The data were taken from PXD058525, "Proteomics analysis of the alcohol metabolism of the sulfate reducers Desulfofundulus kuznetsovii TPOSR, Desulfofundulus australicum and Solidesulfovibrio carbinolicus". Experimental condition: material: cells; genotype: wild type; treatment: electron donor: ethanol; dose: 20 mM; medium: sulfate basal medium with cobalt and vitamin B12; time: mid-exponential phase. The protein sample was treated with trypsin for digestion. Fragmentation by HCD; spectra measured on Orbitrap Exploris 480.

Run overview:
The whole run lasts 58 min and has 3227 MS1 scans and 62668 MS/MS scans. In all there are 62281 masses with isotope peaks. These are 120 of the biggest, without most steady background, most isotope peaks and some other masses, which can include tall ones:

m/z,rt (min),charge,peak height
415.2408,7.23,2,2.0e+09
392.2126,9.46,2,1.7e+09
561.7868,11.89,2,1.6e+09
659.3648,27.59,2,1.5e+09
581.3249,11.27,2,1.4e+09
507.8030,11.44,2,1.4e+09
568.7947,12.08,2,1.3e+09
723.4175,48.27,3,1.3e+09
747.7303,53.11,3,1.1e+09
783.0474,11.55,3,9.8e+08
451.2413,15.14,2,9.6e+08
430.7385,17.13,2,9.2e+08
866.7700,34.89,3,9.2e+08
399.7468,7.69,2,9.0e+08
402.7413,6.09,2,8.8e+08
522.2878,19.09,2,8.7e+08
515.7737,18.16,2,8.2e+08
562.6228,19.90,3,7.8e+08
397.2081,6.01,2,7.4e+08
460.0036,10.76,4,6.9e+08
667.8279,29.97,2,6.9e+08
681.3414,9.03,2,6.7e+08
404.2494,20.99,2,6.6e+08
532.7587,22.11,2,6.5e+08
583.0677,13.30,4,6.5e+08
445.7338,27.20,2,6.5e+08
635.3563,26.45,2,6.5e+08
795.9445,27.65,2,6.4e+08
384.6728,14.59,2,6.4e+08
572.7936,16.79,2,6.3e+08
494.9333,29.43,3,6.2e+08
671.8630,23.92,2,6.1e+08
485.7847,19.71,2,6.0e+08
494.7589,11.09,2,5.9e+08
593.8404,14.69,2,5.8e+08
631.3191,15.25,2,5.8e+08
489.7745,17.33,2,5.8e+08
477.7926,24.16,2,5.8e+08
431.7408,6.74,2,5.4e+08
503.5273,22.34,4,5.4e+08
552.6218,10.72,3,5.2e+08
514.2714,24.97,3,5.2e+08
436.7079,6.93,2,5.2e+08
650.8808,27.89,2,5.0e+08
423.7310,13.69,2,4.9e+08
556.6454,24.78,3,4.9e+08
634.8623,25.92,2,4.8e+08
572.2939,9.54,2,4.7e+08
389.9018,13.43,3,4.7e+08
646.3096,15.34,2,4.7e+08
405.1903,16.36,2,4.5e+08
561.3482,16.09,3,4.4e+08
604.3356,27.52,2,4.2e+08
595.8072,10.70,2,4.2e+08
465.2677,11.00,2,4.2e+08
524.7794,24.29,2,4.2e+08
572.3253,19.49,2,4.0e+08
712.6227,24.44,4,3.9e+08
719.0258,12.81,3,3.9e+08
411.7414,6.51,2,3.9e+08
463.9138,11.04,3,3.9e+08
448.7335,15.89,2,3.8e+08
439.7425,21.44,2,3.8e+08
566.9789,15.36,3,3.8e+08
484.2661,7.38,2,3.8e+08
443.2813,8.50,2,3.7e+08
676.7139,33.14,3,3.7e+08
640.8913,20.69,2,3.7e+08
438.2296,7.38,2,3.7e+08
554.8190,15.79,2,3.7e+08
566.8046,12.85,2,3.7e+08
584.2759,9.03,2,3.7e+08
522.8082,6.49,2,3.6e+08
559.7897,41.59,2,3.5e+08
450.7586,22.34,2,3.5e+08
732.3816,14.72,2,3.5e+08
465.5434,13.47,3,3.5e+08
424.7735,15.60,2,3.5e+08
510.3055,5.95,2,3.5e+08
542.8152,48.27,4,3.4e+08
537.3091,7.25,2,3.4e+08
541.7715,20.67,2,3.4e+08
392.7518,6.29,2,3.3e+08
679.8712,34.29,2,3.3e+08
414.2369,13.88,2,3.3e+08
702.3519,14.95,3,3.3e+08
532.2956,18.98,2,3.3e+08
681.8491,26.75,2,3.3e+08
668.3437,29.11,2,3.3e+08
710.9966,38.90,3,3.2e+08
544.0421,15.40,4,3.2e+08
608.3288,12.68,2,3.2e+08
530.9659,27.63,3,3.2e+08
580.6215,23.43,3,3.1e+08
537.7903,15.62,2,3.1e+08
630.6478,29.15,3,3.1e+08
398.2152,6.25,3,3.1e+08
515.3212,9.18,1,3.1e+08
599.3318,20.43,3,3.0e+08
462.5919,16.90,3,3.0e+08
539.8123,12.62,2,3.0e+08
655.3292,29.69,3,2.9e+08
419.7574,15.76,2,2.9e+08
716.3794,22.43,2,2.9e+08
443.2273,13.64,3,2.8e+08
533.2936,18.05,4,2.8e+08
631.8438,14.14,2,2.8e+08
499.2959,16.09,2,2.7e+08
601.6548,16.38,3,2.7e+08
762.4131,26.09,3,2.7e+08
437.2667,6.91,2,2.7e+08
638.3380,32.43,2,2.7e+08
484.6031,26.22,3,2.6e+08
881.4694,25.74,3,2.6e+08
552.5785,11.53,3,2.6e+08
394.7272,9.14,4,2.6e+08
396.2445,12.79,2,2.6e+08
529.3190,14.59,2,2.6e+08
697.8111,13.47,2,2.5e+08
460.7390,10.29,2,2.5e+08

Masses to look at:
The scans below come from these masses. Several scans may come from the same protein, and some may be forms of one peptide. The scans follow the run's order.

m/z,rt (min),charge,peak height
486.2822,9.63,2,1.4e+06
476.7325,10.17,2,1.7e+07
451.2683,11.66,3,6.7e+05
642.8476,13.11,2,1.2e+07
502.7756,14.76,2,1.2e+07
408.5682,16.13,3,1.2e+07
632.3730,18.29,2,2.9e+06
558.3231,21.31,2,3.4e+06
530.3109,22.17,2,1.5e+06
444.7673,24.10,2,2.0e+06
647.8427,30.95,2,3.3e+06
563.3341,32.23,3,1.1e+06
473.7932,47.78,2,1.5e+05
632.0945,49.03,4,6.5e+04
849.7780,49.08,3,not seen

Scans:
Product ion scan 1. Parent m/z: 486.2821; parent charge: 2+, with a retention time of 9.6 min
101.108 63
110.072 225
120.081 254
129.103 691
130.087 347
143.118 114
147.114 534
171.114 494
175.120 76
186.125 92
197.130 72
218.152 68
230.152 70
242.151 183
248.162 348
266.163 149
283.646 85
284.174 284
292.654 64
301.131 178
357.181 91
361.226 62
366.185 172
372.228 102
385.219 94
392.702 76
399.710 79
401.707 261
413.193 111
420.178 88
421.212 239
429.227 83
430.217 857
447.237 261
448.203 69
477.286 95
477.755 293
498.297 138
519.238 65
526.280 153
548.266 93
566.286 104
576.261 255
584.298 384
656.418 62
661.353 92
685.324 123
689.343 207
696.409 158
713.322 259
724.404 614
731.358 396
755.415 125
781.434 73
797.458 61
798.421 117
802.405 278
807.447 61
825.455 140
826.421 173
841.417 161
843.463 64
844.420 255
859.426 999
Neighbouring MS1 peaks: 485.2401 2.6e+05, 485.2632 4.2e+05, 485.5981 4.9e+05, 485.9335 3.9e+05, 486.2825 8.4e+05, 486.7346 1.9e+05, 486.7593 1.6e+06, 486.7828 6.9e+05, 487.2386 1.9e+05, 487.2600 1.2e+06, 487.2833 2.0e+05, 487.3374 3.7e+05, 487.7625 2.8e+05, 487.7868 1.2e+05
Peptide: LDRLPETK
Estimated probability: 99%
Marked peaks: 147.114 [y1], 248.162 [y2], 372.228 [y6(2+)], 385.219 [b3], 724.404 [b6], 825.455 [b7], 129.103 [y1-H2O], 130.087 [y1-NH3], 230.152 [y2-H2O], 807.447 [b7-H2O], 696.409 [a6], 797.458 [a7], 477.286 [precursor-H2O(2+)], 101.108 [imm. K]
Probable second peptide in the scan: LGAFHYHK, 2+, precursor 486.76. Ions: 171.114 [b2], 242.151 [b3], 284.174 [y2], 447.237 [y3], 526.280 [b5], 584.298 [y4], 689.343 [b6], 802.405 [y6], 859.426 [y7]

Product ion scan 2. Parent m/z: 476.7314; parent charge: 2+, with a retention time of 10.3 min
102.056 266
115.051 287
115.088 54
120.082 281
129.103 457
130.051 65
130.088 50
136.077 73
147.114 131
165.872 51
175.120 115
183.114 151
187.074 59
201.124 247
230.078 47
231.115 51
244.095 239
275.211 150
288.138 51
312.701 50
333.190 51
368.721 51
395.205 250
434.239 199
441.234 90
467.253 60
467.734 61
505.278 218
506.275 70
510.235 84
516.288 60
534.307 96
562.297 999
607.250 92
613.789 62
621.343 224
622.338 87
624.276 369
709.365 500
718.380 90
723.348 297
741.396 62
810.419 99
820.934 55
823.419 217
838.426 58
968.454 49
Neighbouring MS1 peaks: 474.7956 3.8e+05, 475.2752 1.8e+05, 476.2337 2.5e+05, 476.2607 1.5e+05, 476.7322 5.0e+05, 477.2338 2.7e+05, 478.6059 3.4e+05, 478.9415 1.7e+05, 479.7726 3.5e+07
Peptide: GGEFGATTGR
Estimated probability: 99%
Marked peaks: 175.120 [y1], 333.190 [y3], 434.239 [y4], 505.278 [y5], 562.297 [y6], 709.365 [y7], 115.051 [b2], 244.095 [b3], 102.056 [imm. E], 120.082 [imm. F]
Probable second peptide in the scan: EVVNDGYR, 2+, precursor 476.23. Ions: 395.205 [y3], 510.235 [y4], 624.276 [y5], 723.348 [y6]

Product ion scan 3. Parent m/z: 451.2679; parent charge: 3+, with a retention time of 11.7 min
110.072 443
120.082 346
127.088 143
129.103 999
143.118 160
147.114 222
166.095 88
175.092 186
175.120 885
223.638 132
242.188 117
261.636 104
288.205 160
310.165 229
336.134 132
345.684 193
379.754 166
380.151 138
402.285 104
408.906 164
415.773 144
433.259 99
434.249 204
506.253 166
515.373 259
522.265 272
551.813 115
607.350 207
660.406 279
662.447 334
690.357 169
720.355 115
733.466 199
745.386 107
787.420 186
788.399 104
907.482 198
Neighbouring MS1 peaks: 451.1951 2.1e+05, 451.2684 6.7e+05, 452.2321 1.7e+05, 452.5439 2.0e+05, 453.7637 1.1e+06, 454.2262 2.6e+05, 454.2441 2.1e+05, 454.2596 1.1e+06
Peptide: HRPMPAFIVRK
Estimated probability: 99%
Marked peaks: 147.114 [y1], 402.285 [y3], 515.373 [y4], 662.447 [y5], 733.466 [y6], 415.773 [y7(2+)], 522.265 [b4], 261.636 [b4(2+)], 310.165 [b5(2+)], 690.357 [b6], 345.684 [b6(2+)], 129.103 [y1-H2O], 110.072 [imm. H], 120.082 [imm. F]

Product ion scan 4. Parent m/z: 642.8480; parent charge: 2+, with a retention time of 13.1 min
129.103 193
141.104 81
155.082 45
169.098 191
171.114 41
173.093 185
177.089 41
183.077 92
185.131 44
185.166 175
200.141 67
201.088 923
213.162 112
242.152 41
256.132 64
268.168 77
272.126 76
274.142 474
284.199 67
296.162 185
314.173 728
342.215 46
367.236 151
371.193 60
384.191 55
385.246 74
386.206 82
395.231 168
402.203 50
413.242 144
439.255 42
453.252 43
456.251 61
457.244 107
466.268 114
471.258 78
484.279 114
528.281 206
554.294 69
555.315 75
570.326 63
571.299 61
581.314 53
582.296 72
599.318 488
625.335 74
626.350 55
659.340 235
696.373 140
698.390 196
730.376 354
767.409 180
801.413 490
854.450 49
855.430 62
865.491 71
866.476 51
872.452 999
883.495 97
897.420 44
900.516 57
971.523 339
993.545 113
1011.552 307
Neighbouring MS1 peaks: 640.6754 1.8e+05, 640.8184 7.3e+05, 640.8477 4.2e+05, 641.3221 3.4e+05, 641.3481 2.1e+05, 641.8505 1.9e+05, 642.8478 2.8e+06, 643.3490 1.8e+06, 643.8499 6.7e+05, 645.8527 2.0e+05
Peptide: EALVAAAKEQPAS
Estimated probability: 99%
Marked peaks: 177.089 [y2], 274.142 [y3], 402.203 [y4], 659.340 [y6], 730.376 [y7], 801.413 [y8], 872.452 [y9], 971.523 [y10], 201.088 [b2], 314.173 [b3], 413.242 [b4], 484.279 [b5], 555.315 [b6], 626.350 [b7], 883.495 [b9], 1011.552 [b10], 256.132 [y3-H2O], 384.191 [y4-H2O], 855.430 [y9-NH3], 183.077 [b2-H2O], 296.162 [b3-H2O], 395.231 [b4-H2O], 466.268 [b5-H2O], 865.491 [b9-H2O], 993.545 [b10-H2O], 581.314 [b12-H2O(2+)], 173.093 [a2], 385.246 [a4], 141.104 [internal PA-CO], 169.098 [internal PA], 171.114 [internal VA], 185.131 [internal AL], 185.166 [internal LV-CO], 200.141 [internal AK], 213.162 [internal LV], 242.152 [internal VAA], 284.199 [internal ALV], 342.215 [internal AAAK], 386.206 [internal KEQ], 457.244 [internal AKEQ]

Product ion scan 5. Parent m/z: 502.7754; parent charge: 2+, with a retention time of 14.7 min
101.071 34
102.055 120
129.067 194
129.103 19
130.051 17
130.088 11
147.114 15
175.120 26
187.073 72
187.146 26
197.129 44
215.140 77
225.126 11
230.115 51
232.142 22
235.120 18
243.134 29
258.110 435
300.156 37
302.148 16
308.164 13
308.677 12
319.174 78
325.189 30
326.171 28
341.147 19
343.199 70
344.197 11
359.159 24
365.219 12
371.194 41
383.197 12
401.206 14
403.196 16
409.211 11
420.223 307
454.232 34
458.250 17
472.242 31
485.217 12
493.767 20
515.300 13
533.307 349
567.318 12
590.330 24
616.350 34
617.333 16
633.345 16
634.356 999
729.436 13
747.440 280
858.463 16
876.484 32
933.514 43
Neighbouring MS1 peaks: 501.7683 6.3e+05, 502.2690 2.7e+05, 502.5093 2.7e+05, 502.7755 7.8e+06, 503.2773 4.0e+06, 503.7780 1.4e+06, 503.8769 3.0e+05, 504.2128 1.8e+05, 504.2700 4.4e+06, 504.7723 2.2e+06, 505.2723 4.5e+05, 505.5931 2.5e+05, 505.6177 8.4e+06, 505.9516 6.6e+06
Peptide: AGEITLTSGR
Estimated probability: 99%
Marked peaks: 175.120 [y1], 232.142 [y2], 319.174 [y3], 420.223 [y4], 533.307 [y5], 634.356 [y6], 747.440 [y7], 876.484 [y8], 933.514 [y9], 129.067 [b2], 258.110 [b3], 371.194 [b4], 472.242 [b5], 302.148 [y3-NH3], 403.196 [y4-NH3], 515.300 [y5-H2O], 616.350 [y6-H2O], 617.333 [y6-NH3], 308.677 [y6-H2O(2+)], 729.436 [y7-H2O], 365.219 [y7-H2O(2+)], 458.250 [y9-H2O(2+)], 454.232 [b5-H2O], 567.318 [b6-H2O], 101.071 [a2], 230.115 [a3], 343.199 [a4], 493.767 [precursor-H2O(2+)], 187.073 [internal GE], 187.146 [internal IT-CO], 197.129 [internal IT-H2O], 215.140 [internal IT], 225.126 [internal EI-H2O], 243.134 [internal EI], 300.156 [internal GEI], 401.206 [internal GEIT], 102.055 [imm. E]

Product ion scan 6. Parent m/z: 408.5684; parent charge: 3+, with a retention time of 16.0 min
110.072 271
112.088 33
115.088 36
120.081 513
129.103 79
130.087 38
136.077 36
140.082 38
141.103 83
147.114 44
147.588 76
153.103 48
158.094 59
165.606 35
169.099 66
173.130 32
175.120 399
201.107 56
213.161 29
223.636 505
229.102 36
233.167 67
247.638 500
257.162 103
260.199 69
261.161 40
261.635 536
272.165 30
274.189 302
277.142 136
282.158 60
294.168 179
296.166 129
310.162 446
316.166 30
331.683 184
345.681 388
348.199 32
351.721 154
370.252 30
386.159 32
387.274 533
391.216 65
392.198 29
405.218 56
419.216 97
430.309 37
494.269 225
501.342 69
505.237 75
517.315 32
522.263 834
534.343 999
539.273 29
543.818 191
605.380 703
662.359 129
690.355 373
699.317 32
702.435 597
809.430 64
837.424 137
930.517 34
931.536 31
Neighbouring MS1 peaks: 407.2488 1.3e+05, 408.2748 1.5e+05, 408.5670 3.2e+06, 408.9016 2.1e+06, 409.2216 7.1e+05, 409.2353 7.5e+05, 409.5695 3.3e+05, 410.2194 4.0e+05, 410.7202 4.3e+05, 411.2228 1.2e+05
Compared with scan 3, the neutral mass is about 128.10 Da lighter. Recurring here: scan 3's b4, b4(2+), b5(2+), b6 and b6(2+). Moved by the same mass, divided by the ion's charge: that scan's y3 to 274.189 (y2 here), y4 to 387.274 (y3 here), y5 to 534.343 (y4 here), y6 to 605.380 (y5 here), y7(2+) to 351.721 (y6(2+) here).
Peptide: HRPMPAFIVR
Estimated probability: 99%
Marked peaks: 175.120 [y1], 274.189 [y2], 387.274 [y3], 534.343 [y4], 605.380 [y5], 702.435 [y6], 351.721 [y6(2+)], 543.818 [y9(2+)], 294.168 [b2], 147.588 [b2(2+)], 522.263 [b4], 261.635 [b4(2+)], 310.162 [b5(2+)], 690.355 [b6], 345.681 [b6(2+)], 837.424 [b7], 419.216 [b7(2+)], 158.094 [y1-NH3], 257.162 [y2-NH3], 517.315 [y4-NH3], 277.142 [b2-NH3], 505.237 [b4-NH3], 494.269 [a4], 662.359 [a6], 809.430 [a7], 141.103 [internal PA-CO], 169.099 [internal PA], 201.107 [internal PM-CO], 213.161 [internal IV], 229.102 [internal PM], 233.167 [internal FI-CO], 261.161 [internal FI], 316.166 [internal PAF], 110.072 [imm. H], 112.088 [imm. R-NH3], 120.081 [imm. F]

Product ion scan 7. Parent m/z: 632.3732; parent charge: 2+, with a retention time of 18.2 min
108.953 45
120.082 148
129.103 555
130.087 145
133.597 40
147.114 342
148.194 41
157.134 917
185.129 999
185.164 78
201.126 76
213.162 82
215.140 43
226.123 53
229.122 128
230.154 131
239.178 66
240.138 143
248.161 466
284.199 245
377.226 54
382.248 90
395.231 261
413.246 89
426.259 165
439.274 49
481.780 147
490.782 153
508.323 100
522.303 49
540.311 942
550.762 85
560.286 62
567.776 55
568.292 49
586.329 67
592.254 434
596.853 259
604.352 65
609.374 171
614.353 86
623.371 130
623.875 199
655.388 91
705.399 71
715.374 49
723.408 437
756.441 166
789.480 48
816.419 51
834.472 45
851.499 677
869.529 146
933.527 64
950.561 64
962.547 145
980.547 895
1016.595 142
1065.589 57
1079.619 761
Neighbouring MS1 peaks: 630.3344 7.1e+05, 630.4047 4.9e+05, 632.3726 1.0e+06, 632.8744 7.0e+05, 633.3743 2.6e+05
Peptide: ALVEKNTLFTK
Estimated probability: 99%
Marked peaks: 147.114 [y1], 248.161 [y2], 395.231 [y3], 508.323 [y4], 609.374 [y5], 723.408 [y6], 851.499 [y7], 426.259 [y7(2+)], 980.547 [y8], 490.782 [y8(2+)], 1079.619 [y9], 540.311 [y9(2+)], 596.853 [y10(2+)], 185.129 [b2], 284.199 [b3], 413.246 [b4], 655.388 [b6], 756.441 [b7], 869.529 [b8], 1016.595 [b9], 129.103 [y1-H2O], 130.087 [y1-NH3], 230.154 [y2-H2O], 377.226 [y3-H2O], 705.399 [y6-H2O], 834.472 [y7-NH3], 962.547 [y8-H2O], 481.780 [y8-H2O(2+)], 157.134 [a2], 623.371 [precursor-H2O(2+)], 213.162 [internal LV], 215.140 [internal TL], 120.082 [imm. F], 623.875 [precursor-H2O(2+) iso1]

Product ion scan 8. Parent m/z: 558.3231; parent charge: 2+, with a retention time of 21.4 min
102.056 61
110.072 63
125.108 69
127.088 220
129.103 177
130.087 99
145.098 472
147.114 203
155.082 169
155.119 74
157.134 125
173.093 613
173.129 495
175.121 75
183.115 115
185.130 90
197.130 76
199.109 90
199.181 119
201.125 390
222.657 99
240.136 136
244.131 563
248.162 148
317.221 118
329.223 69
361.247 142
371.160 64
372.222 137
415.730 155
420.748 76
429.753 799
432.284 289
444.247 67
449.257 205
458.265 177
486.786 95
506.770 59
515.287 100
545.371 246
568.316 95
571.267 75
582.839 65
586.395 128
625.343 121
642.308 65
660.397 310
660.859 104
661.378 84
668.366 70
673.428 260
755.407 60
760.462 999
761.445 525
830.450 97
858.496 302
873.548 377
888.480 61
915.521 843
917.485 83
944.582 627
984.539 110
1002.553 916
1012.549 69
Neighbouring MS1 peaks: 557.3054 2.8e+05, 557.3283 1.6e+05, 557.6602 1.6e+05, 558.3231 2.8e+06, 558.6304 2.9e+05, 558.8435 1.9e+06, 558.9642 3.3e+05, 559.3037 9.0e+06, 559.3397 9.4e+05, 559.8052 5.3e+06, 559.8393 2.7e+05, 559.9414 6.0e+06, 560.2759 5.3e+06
Peptide: LSGPTDIALTK
Estimated probability: 99%
Marked peaks: 147.114 [y1], 248.162 [y2], 361.247 [y3], 432.284 [y4], 545.371 [y5], 660.397 [y6], 761.445 [y7], 858.496 [y8], 429.753 [y8(2+)], 915.521 [y9], 458.265 [y9(2+)], 1002.553 [y10], 201.125 [b2], 129.103 [y1-H2O], 130.087 [y1-NH3], 372.222 [y7-H2O(2+)], 420.748 [y8-H2O(2+)], 449.257 [y9-H2O(2+)], 984.539 [y10-H2O], 183.115 [b2-H2O], 240.136 [b3-H2O], 173.129 [a2], 127.088 [internal GP-CO], 155.082 [internal GP], 157.134 [internal IA-CO], 185.130 [internal IA], 199.109 [internal PT], 371.160 [internal GPTD]

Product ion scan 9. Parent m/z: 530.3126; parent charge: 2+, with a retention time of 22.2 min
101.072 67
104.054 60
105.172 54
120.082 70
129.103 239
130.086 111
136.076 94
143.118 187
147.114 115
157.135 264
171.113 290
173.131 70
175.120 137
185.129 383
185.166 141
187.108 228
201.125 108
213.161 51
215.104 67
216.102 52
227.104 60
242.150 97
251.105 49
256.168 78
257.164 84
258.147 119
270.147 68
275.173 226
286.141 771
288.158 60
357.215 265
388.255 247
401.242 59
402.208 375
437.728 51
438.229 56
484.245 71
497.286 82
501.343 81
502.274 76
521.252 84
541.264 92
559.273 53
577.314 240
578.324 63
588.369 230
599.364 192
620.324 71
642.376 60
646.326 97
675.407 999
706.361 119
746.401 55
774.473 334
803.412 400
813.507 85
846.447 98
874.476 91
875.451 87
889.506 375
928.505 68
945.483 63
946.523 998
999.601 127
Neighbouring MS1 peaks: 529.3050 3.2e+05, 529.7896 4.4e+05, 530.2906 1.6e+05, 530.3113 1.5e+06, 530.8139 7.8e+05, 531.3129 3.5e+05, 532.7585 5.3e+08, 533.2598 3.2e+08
Peptide: LGDVSSIIQK
Estimated probability: 90%
Marked peaks: 147.114 [y1], 275.173 [y2], 388.255 [y3], 501.343 [y4], 588.369 [y5], 675.407 [y6], 774.473 [y7], 889.506 [y8], 946.523 [y9], 171.113 [b2], 286.141 [b3], 559.273 [b6], 129.103 [y1-H2O], 130.086 [y1-NH3], 257.164 [y2-H2O], 928.505 [y9-H2O], 541.264 [b6-H2O], 143.118 [a2], 258.147 [a3], 173.131 [internal SI-CO], 187.108 [internal VS], 201.125 [internal SI], 215.104 [internal DV], 242.150 [internal IQ], 270.147 [internal SSI-H2O], 288.158 [internal SSI], 401.242 [internal SSII], 101.072 [imm. Q]

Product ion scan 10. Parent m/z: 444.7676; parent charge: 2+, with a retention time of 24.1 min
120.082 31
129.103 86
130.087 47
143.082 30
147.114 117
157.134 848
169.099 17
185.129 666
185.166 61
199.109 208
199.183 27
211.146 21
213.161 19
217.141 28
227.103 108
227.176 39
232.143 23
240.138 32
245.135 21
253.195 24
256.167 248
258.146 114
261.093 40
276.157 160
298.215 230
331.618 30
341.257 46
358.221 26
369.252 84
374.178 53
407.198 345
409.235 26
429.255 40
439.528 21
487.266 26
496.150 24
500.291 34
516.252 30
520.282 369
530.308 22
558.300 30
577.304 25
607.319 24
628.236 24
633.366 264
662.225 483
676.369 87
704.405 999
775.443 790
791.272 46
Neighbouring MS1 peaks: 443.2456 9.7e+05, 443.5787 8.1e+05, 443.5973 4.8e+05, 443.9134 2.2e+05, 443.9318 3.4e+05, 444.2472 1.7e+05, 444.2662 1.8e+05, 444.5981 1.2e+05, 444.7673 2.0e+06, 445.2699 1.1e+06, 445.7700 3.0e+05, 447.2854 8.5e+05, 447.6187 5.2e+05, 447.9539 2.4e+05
Peptide: LAALLMEK
Estimated probability: 99%
Marked peaks: 147.114 [y1], 276.157 [y2], 407.198 [y3], 520.282 [y4], 633.366 [y5], 704.405 [y6], 775.443 [y7], 185.129 [b2], 256.167 [b3], 369.252 [b4], 129.103 [y1-H2O], 130.087 [y1-NH3], 258.146 [y2-H2O], 157.134 [a2], 341.257 [a4], 143.082 [internal AA], 199.183 [internal LL-CO], 227.176 [internal LL], 245.135 [internal LM], 261.093 [internal ME], 298.215 [internal ALL], 374.178 [internal LME], 429.255 [internal ALLM]

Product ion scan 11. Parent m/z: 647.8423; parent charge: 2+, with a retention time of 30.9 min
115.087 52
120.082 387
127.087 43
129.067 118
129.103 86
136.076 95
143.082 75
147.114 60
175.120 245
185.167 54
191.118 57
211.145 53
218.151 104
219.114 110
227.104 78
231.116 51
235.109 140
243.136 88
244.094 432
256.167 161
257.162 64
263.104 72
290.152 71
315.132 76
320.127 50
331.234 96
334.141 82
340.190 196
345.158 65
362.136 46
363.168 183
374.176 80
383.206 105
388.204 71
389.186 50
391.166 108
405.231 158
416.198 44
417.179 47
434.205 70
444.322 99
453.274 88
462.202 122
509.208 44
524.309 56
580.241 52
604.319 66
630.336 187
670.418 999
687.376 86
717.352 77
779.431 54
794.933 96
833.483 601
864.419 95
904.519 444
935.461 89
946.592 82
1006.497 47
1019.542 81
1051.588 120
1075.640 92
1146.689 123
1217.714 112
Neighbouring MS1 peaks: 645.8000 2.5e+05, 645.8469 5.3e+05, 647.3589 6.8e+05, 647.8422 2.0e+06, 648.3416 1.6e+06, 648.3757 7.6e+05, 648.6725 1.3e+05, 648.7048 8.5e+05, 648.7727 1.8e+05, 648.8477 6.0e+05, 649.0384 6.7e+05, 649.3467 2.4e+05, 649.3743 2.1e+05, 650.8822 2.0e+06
Peptide: AGDFAYPELLAK
Estimated probability: 99%
Marked peaks: 147.114 [y1], 218.151 [y2], 331.234 [y3], 444.322 [y4], 670.418 [y6], 833.483 [y7], 904.519 [y8], 1051.588 [y9], 129.067 [b2], 244.094 [b3], 391.166 [b4], 462.202 [b5], 129.103 [y1-H2O], 363.168 [a4], 434.205 [a5], 191.118 [internal FA-CO], 219.114 [internal FA], 227.104 [internal PE], 235.109 [internal AY], 243.136 [internal EL], 263.104 [internal DF], 320.127 [internal GDF], 334.141 [internal DFA], 340.190 [internal PEL], 453.274 [internal PELL], 524.309 [internal PELLA], 120.082 [imm. F], 136.076 [imm. Y]

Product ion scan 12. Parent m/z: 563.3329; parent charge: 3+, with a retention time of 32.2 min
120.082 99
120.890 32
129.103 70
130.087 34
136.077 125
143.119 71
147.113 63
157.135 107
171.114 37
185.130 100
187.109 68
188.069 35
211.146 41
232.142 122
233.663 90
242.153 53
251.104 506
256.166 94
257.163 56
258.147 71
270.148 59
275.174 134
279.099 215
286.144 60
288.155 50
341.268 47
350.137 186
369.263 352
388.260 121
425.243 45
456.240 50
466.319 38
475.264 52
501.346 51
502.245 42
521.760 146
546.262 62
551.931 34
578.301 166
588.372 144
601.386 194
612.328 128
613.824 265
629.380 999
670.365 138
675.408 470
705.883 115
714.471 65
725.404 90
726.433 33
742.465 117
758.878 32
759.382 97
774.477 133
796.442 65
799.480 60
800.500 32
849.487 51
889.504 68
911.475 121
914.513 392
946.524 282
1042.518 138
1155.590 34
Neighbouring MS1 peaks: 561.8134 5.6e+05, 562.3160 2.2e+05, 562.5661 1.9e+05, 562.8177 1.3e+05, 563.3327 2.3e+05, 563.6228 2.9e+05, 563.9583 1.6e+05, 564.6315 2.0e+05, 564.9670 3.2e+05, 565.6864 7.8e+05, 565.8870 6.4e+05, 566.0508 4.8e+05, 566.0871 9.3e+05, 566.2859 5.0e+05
Compared with scan 9, the neutral mass is about 628.37 Da heavier. The peaks in common include scan 9's y2, y3, y4, y5, y6, y7, y8 and y9. Shifted by that mass: that scan's b2 to 799.480 (b7 here), b3 to 914.513 (b8 here).
Peptide: RLVPYLGDVSSIIQK
Estimated probability: 99%
Marked peaks: 147.113 [y1], 275.174 [y2], 388.260 [y3], 501.346 [y4], 588.372 [y5], 675.408 [y6], 774.477 [y7], 889.504 [y8], 946.524 [y9], 369.263 [b3], 466.319 [b4], 233.663 [b4(2+)], 629.380 [b5], 742.465 [b6], 799.480 [b7], 914.513 [b8], 129.103 [y1-H2O], 130.087 [y1-NH3], 257.163 [y2-H2O], 258.147 [y2-NH3], 341.268 [a3], 601.386 [a5], 714.471 [a6], 143.119 [internal LG-CO], 171.114 [internal LG], 187.109 [internal VS], 242.153 [internal IQ], 270.148 [internal SSI-H2O], 286.144 [internal LGD], 288.155 [internal SSI], 546.262 [internal PYLGD], 136.077 [imm. Y]
Probable second peptide in the scan: DYALAIMDALHKDGR, 3+, precursor 563.62. Ions: 232.142 [y2], 279.099 [b2], 350.137 [b3], 475.264 [y4], 612.328 [y5], 796.442 [y7], 911.475 [y8], 1042.518 [y9]

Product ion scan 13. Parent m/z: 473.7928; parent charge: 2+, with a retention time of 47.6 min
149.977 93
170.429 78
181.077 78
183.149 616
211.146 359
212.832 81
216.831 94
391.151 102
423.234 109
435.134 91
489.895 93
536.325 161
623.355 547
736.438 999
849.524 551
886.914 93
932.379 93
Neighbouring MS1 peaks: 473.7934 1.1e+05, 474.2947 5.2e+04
Peptide: PLLSIFTR
Estimated probability: 99%
Marked peaks: 423.234 [y3], 536.325 [y4], 623.355 [y5], 736.438 [y6], 849.524 [y7], 211.146 [b2], 183.149 [a2]

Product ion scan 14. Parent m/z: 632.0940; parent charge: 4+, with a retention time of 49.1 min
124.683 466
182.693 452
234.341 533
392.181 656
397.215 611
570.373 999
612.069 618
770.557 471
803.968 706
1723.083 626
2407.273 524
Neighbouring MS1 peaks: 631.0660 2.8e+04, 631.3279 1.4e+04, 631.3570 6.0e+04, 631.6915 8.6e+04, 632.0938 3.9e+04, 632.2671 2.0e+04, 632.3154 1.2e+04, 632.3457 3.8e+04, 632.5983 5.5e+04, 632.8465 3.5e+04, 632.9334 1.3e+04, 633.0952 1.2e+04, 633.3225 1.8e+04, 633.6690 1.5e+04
Peptide: LYDMPALDPDEVLEQILPVAKR
Estimated probability: 60%
Marked peaks: 570.373 [y5], 803.968 [y14(2+)], 392.181 [b3]

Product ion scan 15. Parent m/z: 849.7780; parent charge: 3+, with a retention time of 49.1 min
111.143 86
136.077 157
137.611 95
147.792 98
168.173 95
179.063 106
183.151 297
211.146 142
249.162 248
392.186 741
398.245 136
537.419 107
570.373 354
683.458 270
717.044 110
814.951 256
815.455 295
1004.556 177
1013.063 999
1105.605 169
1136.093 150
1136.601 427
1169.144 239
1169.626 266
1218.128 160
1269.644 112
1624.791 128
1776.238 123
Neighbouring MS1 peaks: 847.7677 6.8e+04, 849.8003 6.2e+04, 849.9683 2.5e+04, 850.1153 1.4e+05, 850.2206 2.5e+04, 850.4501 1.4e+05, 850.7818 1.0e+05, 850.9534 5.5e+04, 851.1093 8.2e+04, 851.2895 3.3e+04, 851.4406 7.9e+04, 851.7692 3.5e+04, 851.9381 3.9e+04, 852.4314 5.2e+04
Peptide: LYDMPALDPDEVLEQILPVAKR + a sodium ion in place of a proton (+21.982 Da) (site open)
Estimated probability: 40%
Marked peaks: 570.373 [y5], 683.458 [y6], 814.951 [y14(2+)], 1013.063 [y18(2+)], 1136.093 [y20(2+)], 392.186 [b3], 1004.556 [y18-NH3(2+)], 249.162 [a2], 183.151 [internal LP-CO], 211.146 [internal LP], 136.077 [imm. Y], 815.455 [y14(2+) iso1]

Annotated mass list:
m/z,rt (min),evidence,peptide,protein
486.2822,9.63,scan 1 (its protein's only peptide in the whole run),LDRLPETK,MarR family transcriptional regulator (A0A4P6HTD8) (rests on one peptide)
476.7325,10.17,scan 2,GGEFGATTGR,purA
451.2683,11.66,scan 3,HRPMPAFIVRK,pyrE
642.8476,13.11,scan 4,EALVAAAKEQPAS,pyrE
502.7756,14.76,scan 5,AGEITLTSGR,pyrE
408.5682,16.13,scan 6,HRPMPAFIVR,pyrE
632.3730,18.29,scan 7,ALVEKNTLFTK,purA
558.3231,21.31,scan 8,LSGPTDIALTK,purA
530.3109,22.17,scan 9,LGDVSSIIQK,purA
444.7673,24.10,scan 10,LAALLMEK,pyrE
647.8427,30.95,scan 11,AGDFAYPELLAK,purA
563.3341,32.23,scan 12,RLVPYLGDVSSIIQK,purA
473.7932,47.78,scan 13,PLLSIFTR,pyrE
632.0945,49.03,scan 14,LYDMPALDPDEVLEQILPVAKR (uncertain),"purA, if the peptide is right"
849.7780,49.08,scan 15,LYDMPALDPDEVLEQILPVAKR with a sodium ion in place of a proton (+21.982 Da); the site is not settled (only a guess),"purA, if the peptide is right"

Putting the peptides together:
- Scans 2, 7, 8, 9, 11 and 12: 6 peptides of Adenylosuccinate synthetase (purA, A0A4P6HPE7, Solidesulfovibrio carbinolicus). These scans cover residues 161-172, 177-187, 209-223, 307-316 and 334-344 of its 438 residues. Scans 14 and 15 may belong here too.
- Scans 3, 4, 5, 6, 10 and 13: 6 peptides of Orotate phosphoribosyltransferase (pyrE, A0A4P6HPZ9, Solidesulfovibrio carbinolicus). These scans cover residues 16-23, 27-36, 94-104 and 177-197 of its 197 residues.